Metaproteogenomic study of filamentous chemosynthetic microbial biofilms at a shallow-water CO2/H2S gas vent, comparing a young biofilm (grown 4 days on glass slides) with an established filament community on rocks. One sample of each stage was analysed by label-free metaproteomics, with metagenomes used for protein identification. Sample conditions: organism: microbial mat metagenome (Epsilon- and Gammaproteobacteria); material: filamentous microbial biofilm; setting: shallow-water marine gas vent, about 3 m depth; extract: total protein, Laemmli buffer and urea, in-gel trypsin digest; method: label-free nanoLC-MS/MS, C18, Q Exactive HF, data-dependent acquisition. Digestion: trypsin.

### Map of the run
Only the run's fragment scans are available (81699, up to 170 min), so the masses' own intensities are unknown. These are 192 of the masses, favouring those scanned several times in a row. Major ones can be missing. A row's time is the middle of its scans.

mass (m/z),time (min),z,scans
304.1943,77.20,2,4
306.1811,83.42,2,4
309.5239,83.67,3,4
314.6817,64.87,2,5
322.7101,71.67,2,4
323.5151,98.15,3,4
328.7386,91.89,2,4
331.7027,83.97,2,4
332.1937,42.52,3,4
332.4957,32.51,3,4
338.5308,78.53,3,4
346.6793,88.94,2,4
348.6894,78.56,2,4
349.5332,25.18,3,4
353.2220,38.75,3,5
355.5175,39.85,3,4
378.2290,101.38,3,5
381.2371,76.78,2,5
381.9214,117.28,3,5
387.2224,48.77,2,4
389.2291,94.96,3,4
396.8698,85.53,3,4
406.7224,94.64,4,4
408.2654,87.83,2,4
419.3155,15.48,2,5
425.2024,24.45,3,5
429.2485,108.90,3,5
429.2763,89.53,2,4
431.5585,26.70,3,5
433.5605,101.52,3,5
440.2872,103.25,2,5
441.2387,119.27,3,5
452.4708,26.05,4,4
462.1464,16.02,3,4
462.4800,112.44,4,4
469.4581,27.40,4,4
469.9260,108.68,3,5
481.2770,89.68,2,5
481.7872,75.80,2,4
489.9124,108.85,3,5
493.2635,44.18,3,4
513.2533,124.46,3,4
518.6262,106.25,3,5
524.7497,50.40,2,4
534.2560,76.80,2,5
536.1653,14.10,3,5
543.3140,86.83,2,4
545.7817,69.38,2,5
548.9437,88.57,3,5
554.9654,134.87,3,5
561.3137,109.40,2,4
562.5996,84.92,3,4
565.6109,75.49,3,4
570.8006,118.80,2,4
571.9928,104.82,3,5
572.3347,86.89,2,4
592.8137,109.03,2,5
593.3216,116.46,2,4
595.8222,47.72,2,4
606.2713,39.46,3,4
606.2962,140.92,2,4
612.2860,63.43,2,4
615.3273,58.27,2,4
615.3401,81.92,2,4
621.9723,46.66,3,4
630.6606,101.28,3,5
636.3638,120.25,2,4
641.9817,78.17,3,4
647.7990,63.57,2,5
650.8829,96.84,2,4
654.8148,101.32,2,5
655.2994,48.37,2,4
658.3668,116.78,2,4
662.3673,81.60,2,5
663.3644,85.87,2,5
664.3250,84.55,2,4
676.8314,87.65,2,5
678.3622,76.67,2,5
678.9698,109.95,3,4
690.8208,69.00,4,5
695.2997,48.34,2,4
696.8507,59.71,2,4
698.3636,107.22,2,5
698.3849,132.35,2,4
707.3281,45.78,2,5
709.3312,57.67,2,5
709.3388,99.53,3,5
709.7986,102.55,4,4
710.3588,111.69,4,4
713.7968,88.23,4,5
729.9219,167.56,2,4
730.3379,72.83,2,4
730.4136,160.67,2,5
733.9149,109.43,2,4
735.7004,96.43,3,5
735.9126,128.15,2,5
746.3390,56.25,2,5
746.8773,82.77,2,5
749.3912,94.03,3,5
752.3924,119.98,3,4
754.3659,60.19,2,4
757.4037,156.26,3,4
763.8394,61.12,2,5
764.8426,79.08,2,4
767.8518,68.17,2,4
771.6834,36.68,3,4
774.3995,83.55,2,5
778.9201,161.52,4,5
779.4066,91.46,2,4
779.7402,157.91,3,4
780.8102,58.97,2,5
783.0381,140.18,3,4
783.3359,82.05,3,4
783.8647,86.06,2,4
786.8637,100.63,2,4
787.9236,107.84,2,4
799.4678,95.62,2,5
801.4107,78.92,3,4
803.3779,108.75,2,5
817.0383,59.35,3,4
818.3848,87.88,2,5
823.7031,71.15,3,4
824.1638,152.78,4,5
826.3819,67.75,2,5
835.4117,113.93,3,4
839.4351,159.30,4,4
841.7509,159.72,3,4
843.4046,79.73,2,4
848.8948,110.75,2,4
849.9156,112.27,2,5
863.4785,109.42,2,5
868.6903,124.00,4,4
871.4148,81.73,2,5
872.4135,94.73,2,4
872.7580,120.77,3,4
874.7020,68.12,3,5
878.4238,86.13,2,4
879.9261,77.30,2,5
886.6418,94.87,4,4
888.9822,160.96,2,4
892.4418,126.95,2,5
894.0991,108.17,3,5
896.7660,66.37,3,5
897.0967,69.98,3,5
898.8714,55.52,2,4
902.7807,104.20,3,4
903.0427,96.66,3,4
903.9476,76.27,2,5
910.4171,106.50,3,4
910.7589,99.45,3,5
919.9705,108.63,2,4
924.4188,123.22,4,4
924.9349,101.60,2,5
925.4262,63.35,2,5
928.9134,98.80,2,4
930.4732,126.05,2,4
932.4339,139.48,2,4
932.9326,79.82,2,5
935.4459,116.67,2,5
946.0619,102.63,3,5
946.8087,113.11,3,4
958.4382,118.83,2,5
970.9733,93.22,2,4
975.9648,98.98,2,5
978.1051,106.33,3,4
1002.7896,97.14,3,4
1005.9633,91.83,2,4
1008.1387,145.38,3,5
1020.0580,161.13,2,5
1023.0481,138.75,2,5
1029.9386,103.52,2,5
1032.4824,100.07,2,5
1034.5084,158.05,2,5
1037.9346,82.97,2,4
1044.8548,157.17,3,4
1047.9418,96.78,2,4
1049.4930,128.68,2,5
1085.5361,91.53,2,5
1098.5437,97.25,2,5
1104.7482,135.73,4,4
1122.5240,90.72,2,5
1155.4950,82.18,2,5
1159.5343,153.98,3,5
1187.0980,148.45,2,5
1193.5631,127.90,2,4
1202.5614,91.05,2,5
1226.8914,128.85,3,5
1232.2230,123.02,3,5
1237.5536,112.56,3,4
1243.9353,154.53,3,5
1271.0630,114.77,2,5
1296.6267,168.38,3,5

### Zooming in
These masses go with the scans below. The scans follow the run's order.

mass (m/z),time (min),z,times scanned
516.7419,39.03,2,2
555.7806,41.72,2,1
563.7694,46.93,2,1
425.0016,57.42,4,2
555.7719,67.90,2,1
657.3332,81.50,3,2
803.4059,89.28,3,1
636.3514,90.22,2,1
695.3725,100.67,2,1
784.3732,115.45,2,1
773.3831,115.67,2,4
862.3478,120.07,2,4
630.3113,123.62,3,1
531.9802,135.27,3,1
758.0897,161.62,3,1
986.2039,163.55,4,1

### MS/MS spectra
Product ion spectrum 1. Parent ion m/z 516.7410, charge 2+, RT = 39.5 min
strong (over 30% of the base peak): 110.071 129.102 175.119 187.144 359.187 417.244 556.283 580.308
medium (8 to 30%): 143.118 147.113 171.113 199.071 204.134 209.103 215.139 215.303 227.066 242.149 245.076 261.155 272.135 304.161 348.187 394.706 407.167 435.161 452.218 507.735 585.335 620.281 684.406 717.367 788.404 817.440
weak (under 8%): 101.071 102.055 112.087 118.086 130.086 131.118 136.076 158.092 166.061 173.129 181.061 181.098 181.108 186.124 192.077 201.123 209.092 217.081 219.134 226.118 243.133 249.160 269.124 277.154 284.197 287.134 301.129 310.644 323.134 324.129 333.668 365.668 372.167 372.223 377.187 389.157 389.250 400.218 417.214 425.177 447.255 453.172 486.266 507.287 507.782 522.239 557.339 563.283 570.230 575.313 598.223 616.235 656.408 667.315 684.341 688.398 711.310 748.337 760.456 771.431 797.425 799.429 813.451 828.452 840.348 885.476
Putative peptide: EDAHYLER
Assignment confidence: very strong
Also possible: nothing close
Labelled peaks:
a1	102.055
imm(H)	110.071
imm(R-NH3)	112.087
imm(Y)	136.076
y1-NH3	158.092
y1	175.119
int AH-CO	181.108
int AH	209.103
int LE-CO	215.139
a2	217.081
b2-H2O	227.066
int LE	243.133
b2	245.076
int YL-CO	249.160
int YL	277.154
y2-NH3	287.134
int HY	301.129
y2	304.161
int DAH	324.129
y5++	359.187
int AHY	372.167
y6++	394.706
y3-NH3	400.218
y3	417.244
a4	425.177
b4-H2O	435.161
y7++	452.218
b4	453.172
parent-H2O++	507.735
y4-NH3	563.283
y4	580.308
b5-H2O	598.223
b5	616.235
b6-H2O	711.310
y5	717.367
y6	788.404
b7-H2O	840.348

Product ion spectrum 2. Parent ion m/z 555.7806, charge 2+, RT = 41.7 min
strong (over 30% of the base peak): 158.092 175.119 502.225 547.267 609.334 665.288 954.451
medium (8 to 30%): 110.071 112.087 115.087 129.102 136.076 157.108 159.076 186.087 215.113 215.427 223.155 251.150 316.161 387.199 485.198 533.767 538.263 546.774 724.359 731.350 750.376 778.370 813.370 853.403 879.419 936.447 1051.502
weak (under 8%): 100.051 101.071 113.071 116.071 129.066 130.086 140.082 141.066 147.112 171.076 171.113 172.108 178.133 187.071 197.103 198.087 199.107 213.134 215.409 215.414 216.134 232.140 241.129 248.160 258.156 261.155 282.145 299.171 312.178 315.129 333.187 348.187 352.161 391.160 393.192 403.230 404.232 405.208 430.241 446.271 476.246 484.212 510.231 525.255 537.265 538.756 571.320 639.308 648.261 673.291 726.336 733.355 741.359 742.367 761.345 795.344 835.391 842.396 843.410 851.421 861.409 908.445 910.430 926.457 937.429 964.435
Putative peptide: unknown

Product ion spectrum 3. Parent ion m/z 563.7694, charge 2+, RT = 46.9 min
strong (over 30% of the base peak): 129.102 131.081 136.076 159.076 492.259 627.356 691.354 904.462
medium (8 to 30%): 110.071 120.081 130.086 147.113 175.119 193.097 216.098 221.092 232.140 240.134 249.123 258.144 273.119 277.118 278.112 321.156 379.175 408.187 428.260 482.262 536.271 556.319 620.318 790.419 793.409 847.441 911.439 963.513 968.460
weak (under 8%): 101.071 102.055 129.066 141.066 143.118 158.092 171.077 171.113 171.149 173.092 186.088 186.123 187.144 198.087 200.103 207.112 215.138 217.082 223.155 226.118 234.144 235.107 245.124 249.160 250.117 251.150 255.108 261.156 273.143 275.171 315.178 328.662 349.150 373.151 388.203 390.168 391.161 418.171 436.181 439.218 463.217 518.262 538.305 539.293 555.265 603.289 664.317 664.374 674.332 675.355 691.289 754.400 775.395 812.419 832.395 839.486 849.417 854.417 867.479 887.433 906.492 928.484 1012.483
Putative peptide: SAGGYAQIM[Oxidation]GR
Assignment confidence: very strong
Also possible: nothing close
Labelled peaks:
imm(Q)	101.071
int AG	129.066
a2	131.081
imm(Y)	136.076
b2-H2O	141.066
y1-NH3	158.092
b2	159.076
y1	175.119
int AGG	186.088
int GY-CO	193.097
b3-H2O	198.087
int AQ	200.103
int YA-CO	207.112
b3	216.098
int GY	221.092
y2	232.140
int YA	235.107
a4	245.124
b4-H2O	255.108
b4	273.119
int GGY	278.112
y3-CH4SO	315.178
int AGGY	349.150
y3	379.175
a5	408.187
b5-H2O	418.171
y4-CH4SO	428.260
b5	436.181
y4	492.259
y5-CH4SO	556.319
y5-NH3	603.289
y5	620.318
y6-CH4SO	627.356
y6-NH3	674.332
y6	691.354
y7-CH4SO	790.419
y8-CH4SO	847.441
y7	854.417
y9-CH4SO	904.462
y8	911.439
y9	968.460

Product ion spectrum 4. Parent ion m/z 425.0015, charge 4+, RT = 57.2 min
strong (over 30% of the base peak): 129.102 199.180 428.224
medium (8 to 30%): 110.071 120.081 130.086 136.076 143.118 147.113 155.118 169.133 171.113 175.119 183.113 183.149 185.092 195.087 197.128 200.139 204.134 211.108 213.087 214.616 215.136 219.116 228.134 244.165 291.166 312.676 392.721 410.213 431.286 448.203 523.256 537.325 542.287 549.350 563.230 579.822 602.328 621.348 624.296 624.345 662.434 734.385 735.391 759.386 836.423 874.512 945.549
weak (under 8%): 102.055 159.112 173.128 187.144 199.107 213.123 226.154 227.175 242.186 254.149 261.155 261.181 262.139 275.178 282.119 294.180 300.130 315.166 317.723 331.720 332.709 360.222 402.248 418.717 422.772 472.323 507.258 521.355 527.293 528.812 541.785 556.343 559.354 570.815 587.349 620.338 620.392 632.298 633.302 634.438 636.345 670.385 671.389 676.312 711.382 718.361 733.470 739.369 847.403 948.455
Putative peptide: KAPVRPVLPDPVHGSK
Assignment confidence: very strong
Also possible: nothing close
Labelled peaks:
imm(H)	110.071
y1-H2O	129.102
y1-NH3	130.086
y1	147.113
b2-NH3	183.113
b2	200.139
y4++	214.616
int HGS	282.119
y3	291.166
y6++	312.676
y4-H2O	410.213
y8++	418.717
b8-NH3++	422.772
y4	428.224
b8++	431.286
y5	527.293
b10-NH3++	528.812
b10++	537.325
int PVRPV	549.350
y6	624.345
int PVRPVL	662.434
y7	739.369
y8	836.423

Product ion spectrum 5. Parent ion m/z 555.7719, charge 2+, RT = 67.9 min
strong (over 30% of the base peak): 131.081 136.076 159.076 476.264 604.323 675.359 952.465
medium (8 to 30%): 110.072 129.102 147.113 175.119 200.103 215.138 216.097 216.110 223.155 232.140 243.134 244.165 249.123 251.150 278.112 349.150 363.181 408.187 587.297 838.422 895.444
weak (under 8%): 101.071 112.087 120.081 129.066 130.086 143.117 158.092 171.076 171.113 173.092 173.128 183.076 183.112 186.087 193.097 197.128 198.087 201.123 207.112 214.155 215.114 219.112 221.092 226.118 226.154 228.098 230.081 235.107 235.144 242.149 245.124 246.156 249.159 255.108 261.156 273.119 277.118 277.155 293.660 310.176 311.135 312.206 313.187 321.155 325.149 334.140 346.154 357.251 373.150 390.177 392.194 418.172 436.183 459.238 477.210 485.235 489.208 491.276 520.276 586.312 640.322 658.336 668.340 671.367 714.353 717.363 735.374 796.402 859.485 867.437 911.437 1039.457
Against scan 3, the neutral mass is about 16.00 Da lighter. Recurring here: scan 3's b2, b3, b4, b5, y1 and y2. Moved by the same mass: that scan's y3 to 363.181, y4 to 476.264, y5 to 604.323, y6 to 675.359, y7 to 838.422.
Putative peptide: SAGGYAQIMGR
Assignment confidence: very strong
Also possible: nothing close
Labelled peaks:
imm(Q)	101.071
imm(R-NH3)	112.087
int AG	129.066
a2	131.081
imm(Y)	136.076
y1-NH3	158.092
b2	159.076
y1	175.119
int AGG	186.087
int GY-CO	193.097
b3-H2O	198.087
int AQ	200.103
int YA-CO	207.112
int QI-CO	214.155
y2-NH3	215.114
b3	216.097
int GY	221.092
y2	232.140
int YA	235.107
int QI	242.149
a4	245.124
b4-H2O	255.108
b4	273.119
int GGY	278.112
int AQI	313.187
y3-NH3	346.154
int AGGY	349.150
y3	363.181
a5	408.187
b5-H2O	418.172
b5	436.183
y4-NH3	459.238
y4	476.264
b6-H2O	489.208
y5-NH3	587.297
y5	604.323
y6-NH3	658.336
y6	675.359
y7	838.422
y8	895.444
y9	952.465

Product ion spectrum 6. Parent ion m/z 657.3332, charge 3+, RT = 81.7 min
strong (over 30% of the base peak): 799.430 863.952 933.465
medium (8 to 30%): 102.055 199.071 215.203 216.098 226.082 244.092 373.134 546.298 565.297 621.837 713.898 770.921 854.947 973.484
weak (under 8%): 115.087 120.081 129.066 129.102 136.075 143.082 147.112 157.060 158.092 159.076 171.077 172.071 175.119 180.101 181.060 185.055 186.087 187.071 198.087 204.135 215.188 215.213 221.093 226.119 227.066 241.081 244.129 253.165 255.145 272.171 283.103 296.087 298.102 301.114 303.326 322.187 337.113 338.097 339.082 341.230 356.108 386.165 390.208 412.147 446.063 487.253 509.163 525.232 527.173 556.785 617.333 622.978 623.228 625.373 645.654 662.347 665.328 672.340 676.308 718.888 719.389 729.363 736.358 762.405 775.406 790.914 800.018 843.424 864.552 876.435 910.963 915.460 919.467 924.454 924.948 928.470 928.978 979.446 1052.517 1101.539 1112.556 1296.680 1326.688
Putative peptide: NEEGNIAIRPFGGQSQPR
Assignment confidence: very strong
Also possible: nothing close
Labelled peaks:
imm(E)	102.055
imm(F)	120.081
y1-NH3	158.092
int EG-CO	159.076
int GN	172.071
y1	175.119
int GQ	186.087
int EG	187.071
a2	216.098
b2-H2O	226.082
int QP	226.119
b2-NH3	227.066
b2	244.092
y2-NH3	255.145
y2	272.171
int EGN-H2O	283.103
int EGN	301.114
int AIR	341.230
b3-NH3	356.108
b3	373.134
b4-H2O	412.147
b5-NH3	527.173
y10-NH3++	556.785
y10++	565.297
y11++	621.837
y6	672.340
y13++	713.898
y7	729.363
y14-NH3++	762.405
y14++	770.921
y15-NH3++	790.914
y15++	799.430
y16-H2O++	854.947
y16++	863.952
y8	876.435
y17-H2O++	919.467
y17++	928.470
y17++ iso1	928.978
y9	973.484
y10-NH3	1112.556
y12-NH3	1296.680

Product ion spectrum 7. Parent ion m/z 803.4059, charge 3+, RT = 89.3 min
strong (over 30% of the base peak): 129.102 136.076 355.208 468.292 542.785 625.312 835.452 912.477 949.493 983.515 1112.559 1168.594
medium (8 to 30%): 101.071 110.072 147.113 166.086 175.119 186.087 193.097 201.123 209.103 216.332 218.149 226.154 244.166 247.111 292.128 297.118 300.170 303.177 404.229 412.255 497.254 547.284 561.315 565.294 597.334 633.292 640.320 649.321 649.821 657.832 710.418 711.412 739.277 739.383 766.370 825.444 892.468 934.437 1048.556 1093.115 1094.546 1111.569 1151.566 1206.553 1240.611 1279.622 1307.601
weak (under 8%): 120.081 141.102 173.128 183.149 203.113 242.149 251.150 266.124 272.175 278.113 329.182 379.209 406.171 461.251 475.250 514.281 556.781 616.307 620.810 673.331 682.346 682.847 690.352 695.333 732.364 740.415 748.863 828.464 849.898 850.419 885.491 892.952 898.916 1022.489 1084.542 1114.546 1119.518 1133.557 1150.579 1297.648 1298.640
Putative peptide: no peptide assigned

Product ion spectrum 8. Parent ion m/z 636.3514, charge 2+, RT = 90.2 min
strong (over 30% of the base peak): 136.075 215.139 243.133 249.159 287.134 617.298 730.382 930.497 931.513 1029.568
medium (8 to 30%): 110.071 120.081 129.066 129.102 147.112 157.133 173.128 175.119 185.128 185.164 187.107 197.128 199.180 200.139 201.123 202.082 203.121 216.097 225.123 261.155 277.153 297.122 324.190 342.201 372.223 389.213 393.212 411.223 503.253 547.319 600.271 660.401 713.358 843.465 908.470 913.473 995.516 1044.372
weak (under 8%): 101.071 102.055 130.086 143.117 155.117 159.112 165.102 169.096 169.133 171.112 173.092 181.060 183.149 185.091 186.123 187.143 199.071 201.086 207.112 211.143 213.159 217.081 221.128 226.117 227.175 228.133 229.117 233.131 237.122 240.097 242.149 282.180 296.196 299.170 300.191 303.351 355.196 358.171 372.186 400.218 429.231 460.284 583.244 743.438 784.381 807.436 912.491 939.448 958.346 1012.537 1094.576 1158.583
Putative peptide: EIVSLLNNQGGK
Assignment confidence: very strong
Also possible: nothing close
Labelled peaks:
imm(Q)	101.071
a1	102.055
y1-H2O	129.102
y1-NH3	130.086
y1	147.112
int SL-CO	173.128
int IV-CO	185.164
y2-H2O	186.123
y2-NH3	187.107
int LL-CO	199.180
int LN-CO	200.139
int SL	201.123
int IV	213.159
a2	215.139
b2-H2O	225.123
int LL	227.175
int LN	228.133
b2	243.133
y3	261.155
int IVS-H2O	282.180
int IVS	300.191
b3-H2O	324.190
b3	342.201
y4-NH3	372.186
y4	389.213
b4-H2O	411.223
b4	429.231
y5	503.253
y6-NH3	600.271
y6	617.298
y7-NH3	713.358
y7	730.382
y8	843.465
y9-H2O	912.491
y9-NH3	913.473
y9	930.497
y10-NH3	1012.537
y10	1029.568

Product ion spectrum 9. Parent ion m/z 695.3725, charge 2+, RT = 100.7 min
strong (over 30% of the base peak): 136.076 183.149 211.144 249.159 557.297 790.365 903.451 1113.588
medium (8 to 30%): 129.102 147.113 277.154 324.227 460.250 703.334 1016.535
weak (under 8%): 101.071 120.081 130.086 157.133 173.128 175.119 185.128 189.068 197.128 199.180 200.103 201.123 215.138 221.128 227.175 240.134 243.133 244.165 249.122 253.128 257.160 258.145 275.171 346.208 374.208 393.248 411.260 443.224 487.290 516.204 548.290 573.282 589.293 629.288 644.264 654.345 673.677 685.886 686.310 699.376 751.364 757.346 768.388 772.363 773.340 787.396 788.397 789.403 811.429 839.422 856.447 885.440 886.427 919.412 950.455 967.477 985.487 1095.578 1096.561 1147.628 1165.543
Putative peptide: YLPLLSNENAQK
Assignment confidence: very strong
Also possible: nothing close
Labelled peaks:
imm(Q)	101.071
y1-H2O	129.102
y1-NH3	130.086
imm(Y)	136.076
y1	147.113
int LS-CO	173.128
int LP-CO	183.149
int LL-CO	199.180
int AQ	200.103
int LS	201.123
int LP	211.144
int LL	227.175
a2	249.159
y2-H2O	257.160
y2-NH3	258.145
y2	275.171
b2	277.154
int LPL	324.227
y3	346.208
b3	374.208
int PLLS	411.260
y4-NH3	443.224
y4	460.250
b4	487.290
y10-H2O++	548.290
y10++	557.297
y5	589.293
int PLLSNE	654.345
y6-NH3	686.310
y6	703.334
y7-H2O	772.363
y7-NH3	773.340
y7	790.365
y8-H2O	885.440
y8-NH3	886.427
y8	903.451
y9	1016.535
y10-H2O	1095.578
y10-NH3	1096.561
y10	1113.588

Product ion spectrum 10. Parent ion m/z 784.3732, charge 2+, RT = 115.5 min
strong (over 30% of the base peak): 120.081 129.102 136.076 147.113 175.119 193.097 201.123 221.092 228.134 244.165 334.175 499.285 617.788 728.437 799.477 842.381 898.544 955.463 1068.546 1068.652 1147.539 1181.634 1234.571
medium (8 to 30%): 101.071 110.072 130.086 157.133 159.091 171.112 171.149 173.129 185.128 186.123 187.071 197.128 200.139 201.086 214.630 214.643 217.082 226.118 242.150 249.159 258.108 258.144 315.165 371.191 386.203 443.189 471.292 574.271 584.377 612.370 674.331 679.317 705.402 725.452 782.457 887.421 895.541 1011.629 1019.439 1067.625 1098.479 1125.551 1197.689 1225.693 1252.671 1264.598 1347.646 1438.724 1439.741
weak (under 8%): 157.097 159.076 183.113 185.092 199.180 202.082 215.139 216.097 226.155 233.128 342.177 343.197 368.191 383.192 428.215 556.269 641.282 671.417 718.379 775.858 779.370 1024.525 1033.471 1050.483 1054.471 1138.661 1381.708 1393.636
Putative peptide: GYLSPYFVTNQEK and a sodium ion in place of a proton (+21.982 Da), position not fixed by the fragments
Assignment confidence: strong
Also possible: nothing close
Labelled peaks:
imm(Q)	101.071
imm(F)	120.081
y1-H2O	129.102
y1-NH3	130.086
imm(Y)	136.076
y1	147.113
a2	193.097
b2	221.092
int VTN	315.165
b3	334.175
y9++	574.271
y10++	617.788
y5	641.282
y11++	674.331
parent-NH3++	775.858
y7	887.421
y8	1050.483
y9	1147.539
y10	1234.571
y11	1347.646

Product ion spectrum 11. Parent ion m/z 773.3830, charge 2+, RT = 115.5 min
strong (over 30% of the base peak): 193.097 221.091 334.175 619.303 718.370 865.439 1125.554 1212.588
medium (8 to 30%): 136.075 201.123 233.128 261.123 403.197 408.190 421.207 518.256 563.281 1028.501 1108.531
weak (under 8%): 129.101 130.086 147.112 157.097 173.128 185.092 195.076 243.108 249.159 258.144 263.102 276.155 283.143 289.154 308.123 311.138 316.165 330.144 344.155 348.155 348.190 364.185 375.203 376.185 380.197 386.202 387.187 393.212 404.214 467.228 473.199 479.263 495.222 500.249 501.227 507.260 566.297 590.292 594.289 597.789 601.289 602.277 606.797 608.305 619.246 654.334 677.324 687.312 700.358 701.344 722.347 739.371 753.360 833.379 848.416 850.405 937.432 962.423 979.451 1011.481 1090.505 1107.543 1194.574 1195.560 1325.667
Relative to scan 10, the neutral mass is about 21.98 Da lighter. Shared peaks include scan 10's b2, b3 and y1. Shifted by that mass, divided by the ion's charge: scan 10's y5 to 619.303, y7 to 865.439, y9 to 1125.554, y9++ to 563.281, y10 to 1212.588.
Putative peptide: GYLSPYFVTNQEK
Assignment confidence: very strong
Also possible: nothing close
Labelled peaks:
y1-H2O	129.101
y1-NH3	130.086
imm(Y)	136.075
y1	147.112
int SP-CO	157.097
int LS-CO	173.128
int SP	185.092
a2	193.097
int LS	201.123
b2	221.091
int PY-CO	233.128
int NQ	243.108
y2-H2O	258.144
int PY	261.123
y2	276.155
int YF-CO	283.143
int YF	311.138
b3-H2O	316.165
int SPY-H2O	330.144
b3	334.175
int TNQ	344.155
int SPY	348.155
int FVT	348.190
int YLS	364.185
y3-H2O	386.202
y3-NH3	387.187
a4	393.212
b4-H2O	403.197
y3	404.214
int PYF	408.190
b4	421.207
int TNQE	473.199
int SPYF	495.222
b5-H2O	500.249
y4-NH3	501.227
int PYFV	507.260
b5	518.256
y9++	563.281
y10-H2O++	597.789
y5-H2O	601.289
y5-NH3	602.277
y10++	606.797
int PYFVT	608.305
y5	619.303
y11-H2O++	654.334
y6-H2O	700.358
y6-NH3	701.344
y6	718.370
int PYFVTN	722.347
y7-NH3	848.416
y7	865.439
y8-NH3	1011.481
b9	1028.501
y9-H2O	1107.543
y9-NH3	1108.531
y9	1125.554
y10-H2O	1194.574
y10-NH3	1195.560
y10	1212.588
y11	1325.667

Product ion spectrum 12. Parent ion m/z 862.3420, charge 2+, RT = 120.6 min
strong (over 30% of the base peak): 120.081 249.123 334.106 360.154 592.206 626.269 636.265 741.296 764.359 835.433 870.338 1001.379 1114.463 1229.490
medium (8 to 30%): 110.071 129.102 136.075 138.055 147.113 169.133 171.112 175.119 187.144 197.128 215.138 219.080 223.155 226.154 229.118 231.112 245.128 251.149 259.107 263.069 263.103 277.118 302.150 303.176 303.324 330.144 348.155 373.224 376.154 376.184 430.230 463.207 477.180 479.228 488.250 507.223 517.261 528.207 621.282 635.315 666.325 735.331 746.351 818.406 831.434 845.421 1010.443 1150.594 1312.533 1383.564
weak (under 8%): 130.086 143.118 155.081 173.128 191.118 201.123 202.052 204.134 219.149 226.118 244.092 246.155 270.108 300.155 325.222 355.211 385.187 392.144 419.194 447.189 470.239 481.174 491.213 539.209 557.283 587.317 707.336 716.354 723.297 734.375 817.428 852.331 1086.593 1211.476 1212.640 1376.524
Putative peptide: EFAM[Oxidation]DLMEDYC[Carbamidomethyl]GAR
Assignment confidence: very strong
Also possible: nothing close
Labelled peaks:
imm(F)	120.081
imm(Y)	136.075
y1	175.119
int DL-CO	201.123
int AM[Oxidation]	219.080
int DL	229.118
y2	246.155
a2	249.123
b2-H2O	259.107
int M[Oxidation]D	263.069
b2	277.118
y3	303.176
b3-H2O	330.144
int AM[Oxidation]D	334.106
b3	348.155
int M[Oxidation]DL	376.154
int AM[Oxidation]DL	447.189
y4	463.207
b4-H2O	477.180
int FAM[Oxidation]D	481.174
b5-H2O	592.206
y5	626.269
b6	723.297
y6	741.296
y7-H2O	852.331
y7	870.338
y8	1001.379
y9	1114.463
y10-H2O	1211.476
y10	1229.490
y11-CH4SO	1312.533
y11	1376.524
y12-CH4SO	1383.564

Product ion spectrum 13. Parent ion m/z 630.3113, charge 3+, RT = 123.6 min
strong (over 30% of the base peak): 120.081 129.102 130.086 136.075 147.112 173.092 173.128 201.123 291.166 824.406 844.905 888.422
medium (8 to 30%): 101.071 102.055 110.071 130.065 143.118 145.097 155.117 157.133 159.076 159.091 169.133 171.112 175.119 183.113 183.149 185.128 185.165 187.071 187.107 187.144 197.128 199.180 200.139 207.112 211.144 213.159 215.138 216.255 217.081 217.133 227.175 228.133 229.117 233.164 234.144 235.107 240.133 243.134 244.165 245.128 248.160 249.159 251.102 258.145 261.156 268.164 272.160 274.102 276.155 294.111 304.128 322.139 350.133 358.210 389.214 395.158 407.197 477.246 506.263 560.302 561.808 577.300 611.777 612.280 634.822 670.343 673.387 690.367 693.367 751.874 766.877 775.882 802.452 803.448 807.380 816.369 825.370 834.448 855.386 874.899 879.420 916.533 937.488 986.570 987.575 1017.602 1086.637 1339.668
Putative peptide: LSGEYAYDRPFLWGSK
Assignment confidence: very strong
Also possible: nothing close
Labelled peaks:
imm(E)	102.055
imm(F)	120.081
y1-H2O	129.102
y1-NH3	130.086
imm(Y)	136.075
y1	147.112
imm(W)	159.091
a2	173.128
b2-H2O	183.113
b2	201.123
y2	234.144
b3-H2O	240.133
b3	258.145
int SGE	274.102
y3	291.166
int GEY	350.133
int PFL	358.210
y4	477.246
y10++	634.822
y11++	670.343
y12++	751.874
y7	834.448
y14++	844.905
y15-H2O++	879.420
y15++	888.422
y11	1339.668

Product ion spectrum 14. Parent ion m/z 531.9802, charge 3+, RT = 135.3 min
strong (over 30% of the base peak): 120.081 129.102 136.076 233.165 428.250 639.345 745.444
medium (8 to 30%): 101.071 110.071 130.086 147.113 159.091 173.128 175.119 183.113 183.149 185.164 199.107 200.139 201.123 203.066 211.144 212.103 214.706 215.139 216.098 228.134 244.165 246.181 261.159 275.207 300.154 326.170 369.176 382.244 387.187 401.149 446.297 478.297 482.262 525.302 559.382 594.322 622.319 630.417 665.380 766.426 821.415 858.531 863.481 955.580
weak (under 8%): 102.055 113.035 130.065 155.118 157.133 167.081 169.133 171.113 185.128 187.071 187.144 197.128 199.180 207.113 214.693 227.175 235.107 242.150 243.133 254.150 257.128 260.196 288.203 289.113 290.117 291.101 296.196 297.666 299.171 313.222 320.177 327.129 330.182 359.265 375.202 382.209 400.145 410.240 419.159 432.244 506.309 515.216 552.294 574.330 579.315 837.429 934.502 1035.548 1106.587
Putative peptide: KIADPNPLDALSIVK
Assignment confidence: very strong
Also possible: nothing close
Labelled peaks:
y1-H2O	129.102
y1-NH3	130.086
y1	147.113
y4-NH3++	215.139
y2	246.181
b5-H2O++	254.150
b3-NH3	296.196
int IAD	300.154
b3	313.222
b6++	320.177
int PLD	326.170
int DPN	327.129
y3	359.265
int DALS	387.187
b4-H2O	410.240
b4	428.250
y4	446.297
y9++	478.297
b5	525.302
y5	559.382
b6-NH3	622.319
y6	630.417
b6	639.345
y7	745.444
y8	858.531
y9	955.580
b10	1035.548

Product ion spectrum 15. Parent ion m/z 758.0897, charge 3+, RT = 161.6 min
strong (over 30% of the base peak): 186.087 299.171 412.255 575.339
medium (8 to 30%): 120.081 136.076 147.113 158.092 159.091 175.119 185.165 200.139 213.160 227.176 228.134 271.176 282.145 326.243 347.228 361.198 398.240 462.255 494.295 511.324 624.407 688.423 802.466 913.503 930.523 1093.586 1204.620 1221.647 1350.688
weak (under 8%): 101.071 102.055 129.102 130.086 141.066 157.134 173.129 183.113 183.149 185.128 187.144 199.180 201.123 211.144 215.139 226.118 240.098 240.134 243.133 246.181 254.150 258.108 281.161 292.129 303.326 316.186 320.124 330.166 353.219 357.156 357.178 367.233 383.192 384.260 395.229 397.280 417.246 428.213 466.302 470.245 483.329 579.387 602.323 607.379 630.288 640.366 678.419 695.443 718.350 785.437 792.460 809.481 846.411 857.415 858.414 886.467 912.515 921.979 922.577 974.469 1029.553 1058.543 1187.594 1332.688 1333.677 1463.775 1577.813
Putative peptide: not identified

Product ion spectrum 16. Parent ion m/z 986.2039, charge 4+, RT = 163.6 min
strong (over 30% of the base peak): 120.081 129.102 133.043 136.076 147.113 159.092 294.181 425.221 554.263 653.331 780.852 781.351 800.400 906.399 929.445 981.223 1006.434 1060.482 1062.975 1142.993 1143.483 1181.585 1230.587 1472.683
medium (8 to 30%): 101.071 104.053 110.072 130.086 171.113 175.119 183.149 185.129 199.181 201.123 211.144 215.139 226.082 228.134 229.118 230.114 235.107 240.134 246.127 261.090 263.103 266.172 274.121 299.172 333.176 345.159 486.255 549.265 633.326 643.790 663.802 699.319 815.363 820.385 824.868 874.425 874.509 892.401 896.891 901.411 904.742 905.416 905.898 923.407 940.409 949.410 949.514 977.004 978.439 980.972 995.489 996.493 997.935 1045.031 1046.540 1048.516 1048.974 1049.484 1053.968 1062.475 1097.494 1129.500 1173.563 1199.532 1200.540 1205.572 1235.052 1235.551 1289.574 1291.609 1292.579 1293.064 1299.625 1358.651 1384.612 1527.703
Putative peptide: KLEDFPQHDTDAYSYSGGLC[Carbamidomethyl]MANQGLLEFVEMFK isolated at M+1
Assignment confidence: very strong
Also possible: nothing close
Labelled peaks:
imm(Q)	101.071
imm(M)	104.053
imm(H)	110.072
imm(F)	120.081
y1-H2O	129.102
y1-NH3	130.086
imm(C(cam))	133.043
imm(Y)	136.076
y1	147.113
int GL	171.113
int VE-CO	201.123
int GGL	228.134
int VE	229.118
int AY	235.107
int LC[Carbamidomethyl]-CO	246.127
int EM	261.090
int DF	263.103
int LC[Carbamidomethyl]	274.121
y2	294.181
int QGL	299.172
y3	425.221
b4	486.255
y4	554.263
b5	633.326
y5	653.331
b11++	663.802
b12++	699.319
b13++	780.852
b13++ iso1	781.351
y6	800.400
b14-H2O++	815.363
b15-H2O++	896.891
b15++	905.898
b15++ iso1	906.399
y7	929.445
b16-H2O++	940.409
b16++	949.410
b8	995.489
b8 iso1	996.493
b18++	1006.434
b19-H2O++	1053.968
b19++	1062.975
b20++	1142.993

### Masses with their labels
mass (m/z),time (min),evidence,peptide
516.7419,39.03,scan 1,EDAHYLER
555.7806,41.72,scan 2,not assigned
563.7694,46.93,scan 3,SAGGYAQIM[Oxidation]GR
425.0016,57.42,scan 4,KAPVRPVLPDPVHGSK
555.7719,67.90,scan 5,SAGGYAQIMGR
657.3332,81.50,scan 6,NEEGNIAIRPFGGQSQPR
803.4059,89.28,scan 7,not assigned
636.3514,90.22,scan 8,EIVSLLNNQGGK
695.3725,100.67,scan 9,YLPLLSNENAQK
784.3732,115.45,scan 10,"GYLSPYFVTNQEK plus a sodium ion in place of a proton (+21.982 Da), site not determined"
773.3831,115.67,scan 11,GYLSPYFVTNQEK
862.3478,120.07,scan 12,EFAM[Oxidation]DLMEDYC[Carbamidomethyl]GAR
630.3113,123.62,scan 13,LSGEYAYDRPFLWGSK
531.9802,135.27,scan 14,KIADPNPLDALSIVK
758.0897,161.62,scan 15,not assigned
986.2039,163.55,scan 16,KLEDFPQHDTDAYSYSGGLC[Carbamidomethyl]MANQGLLEFVEMFK isolated at M+1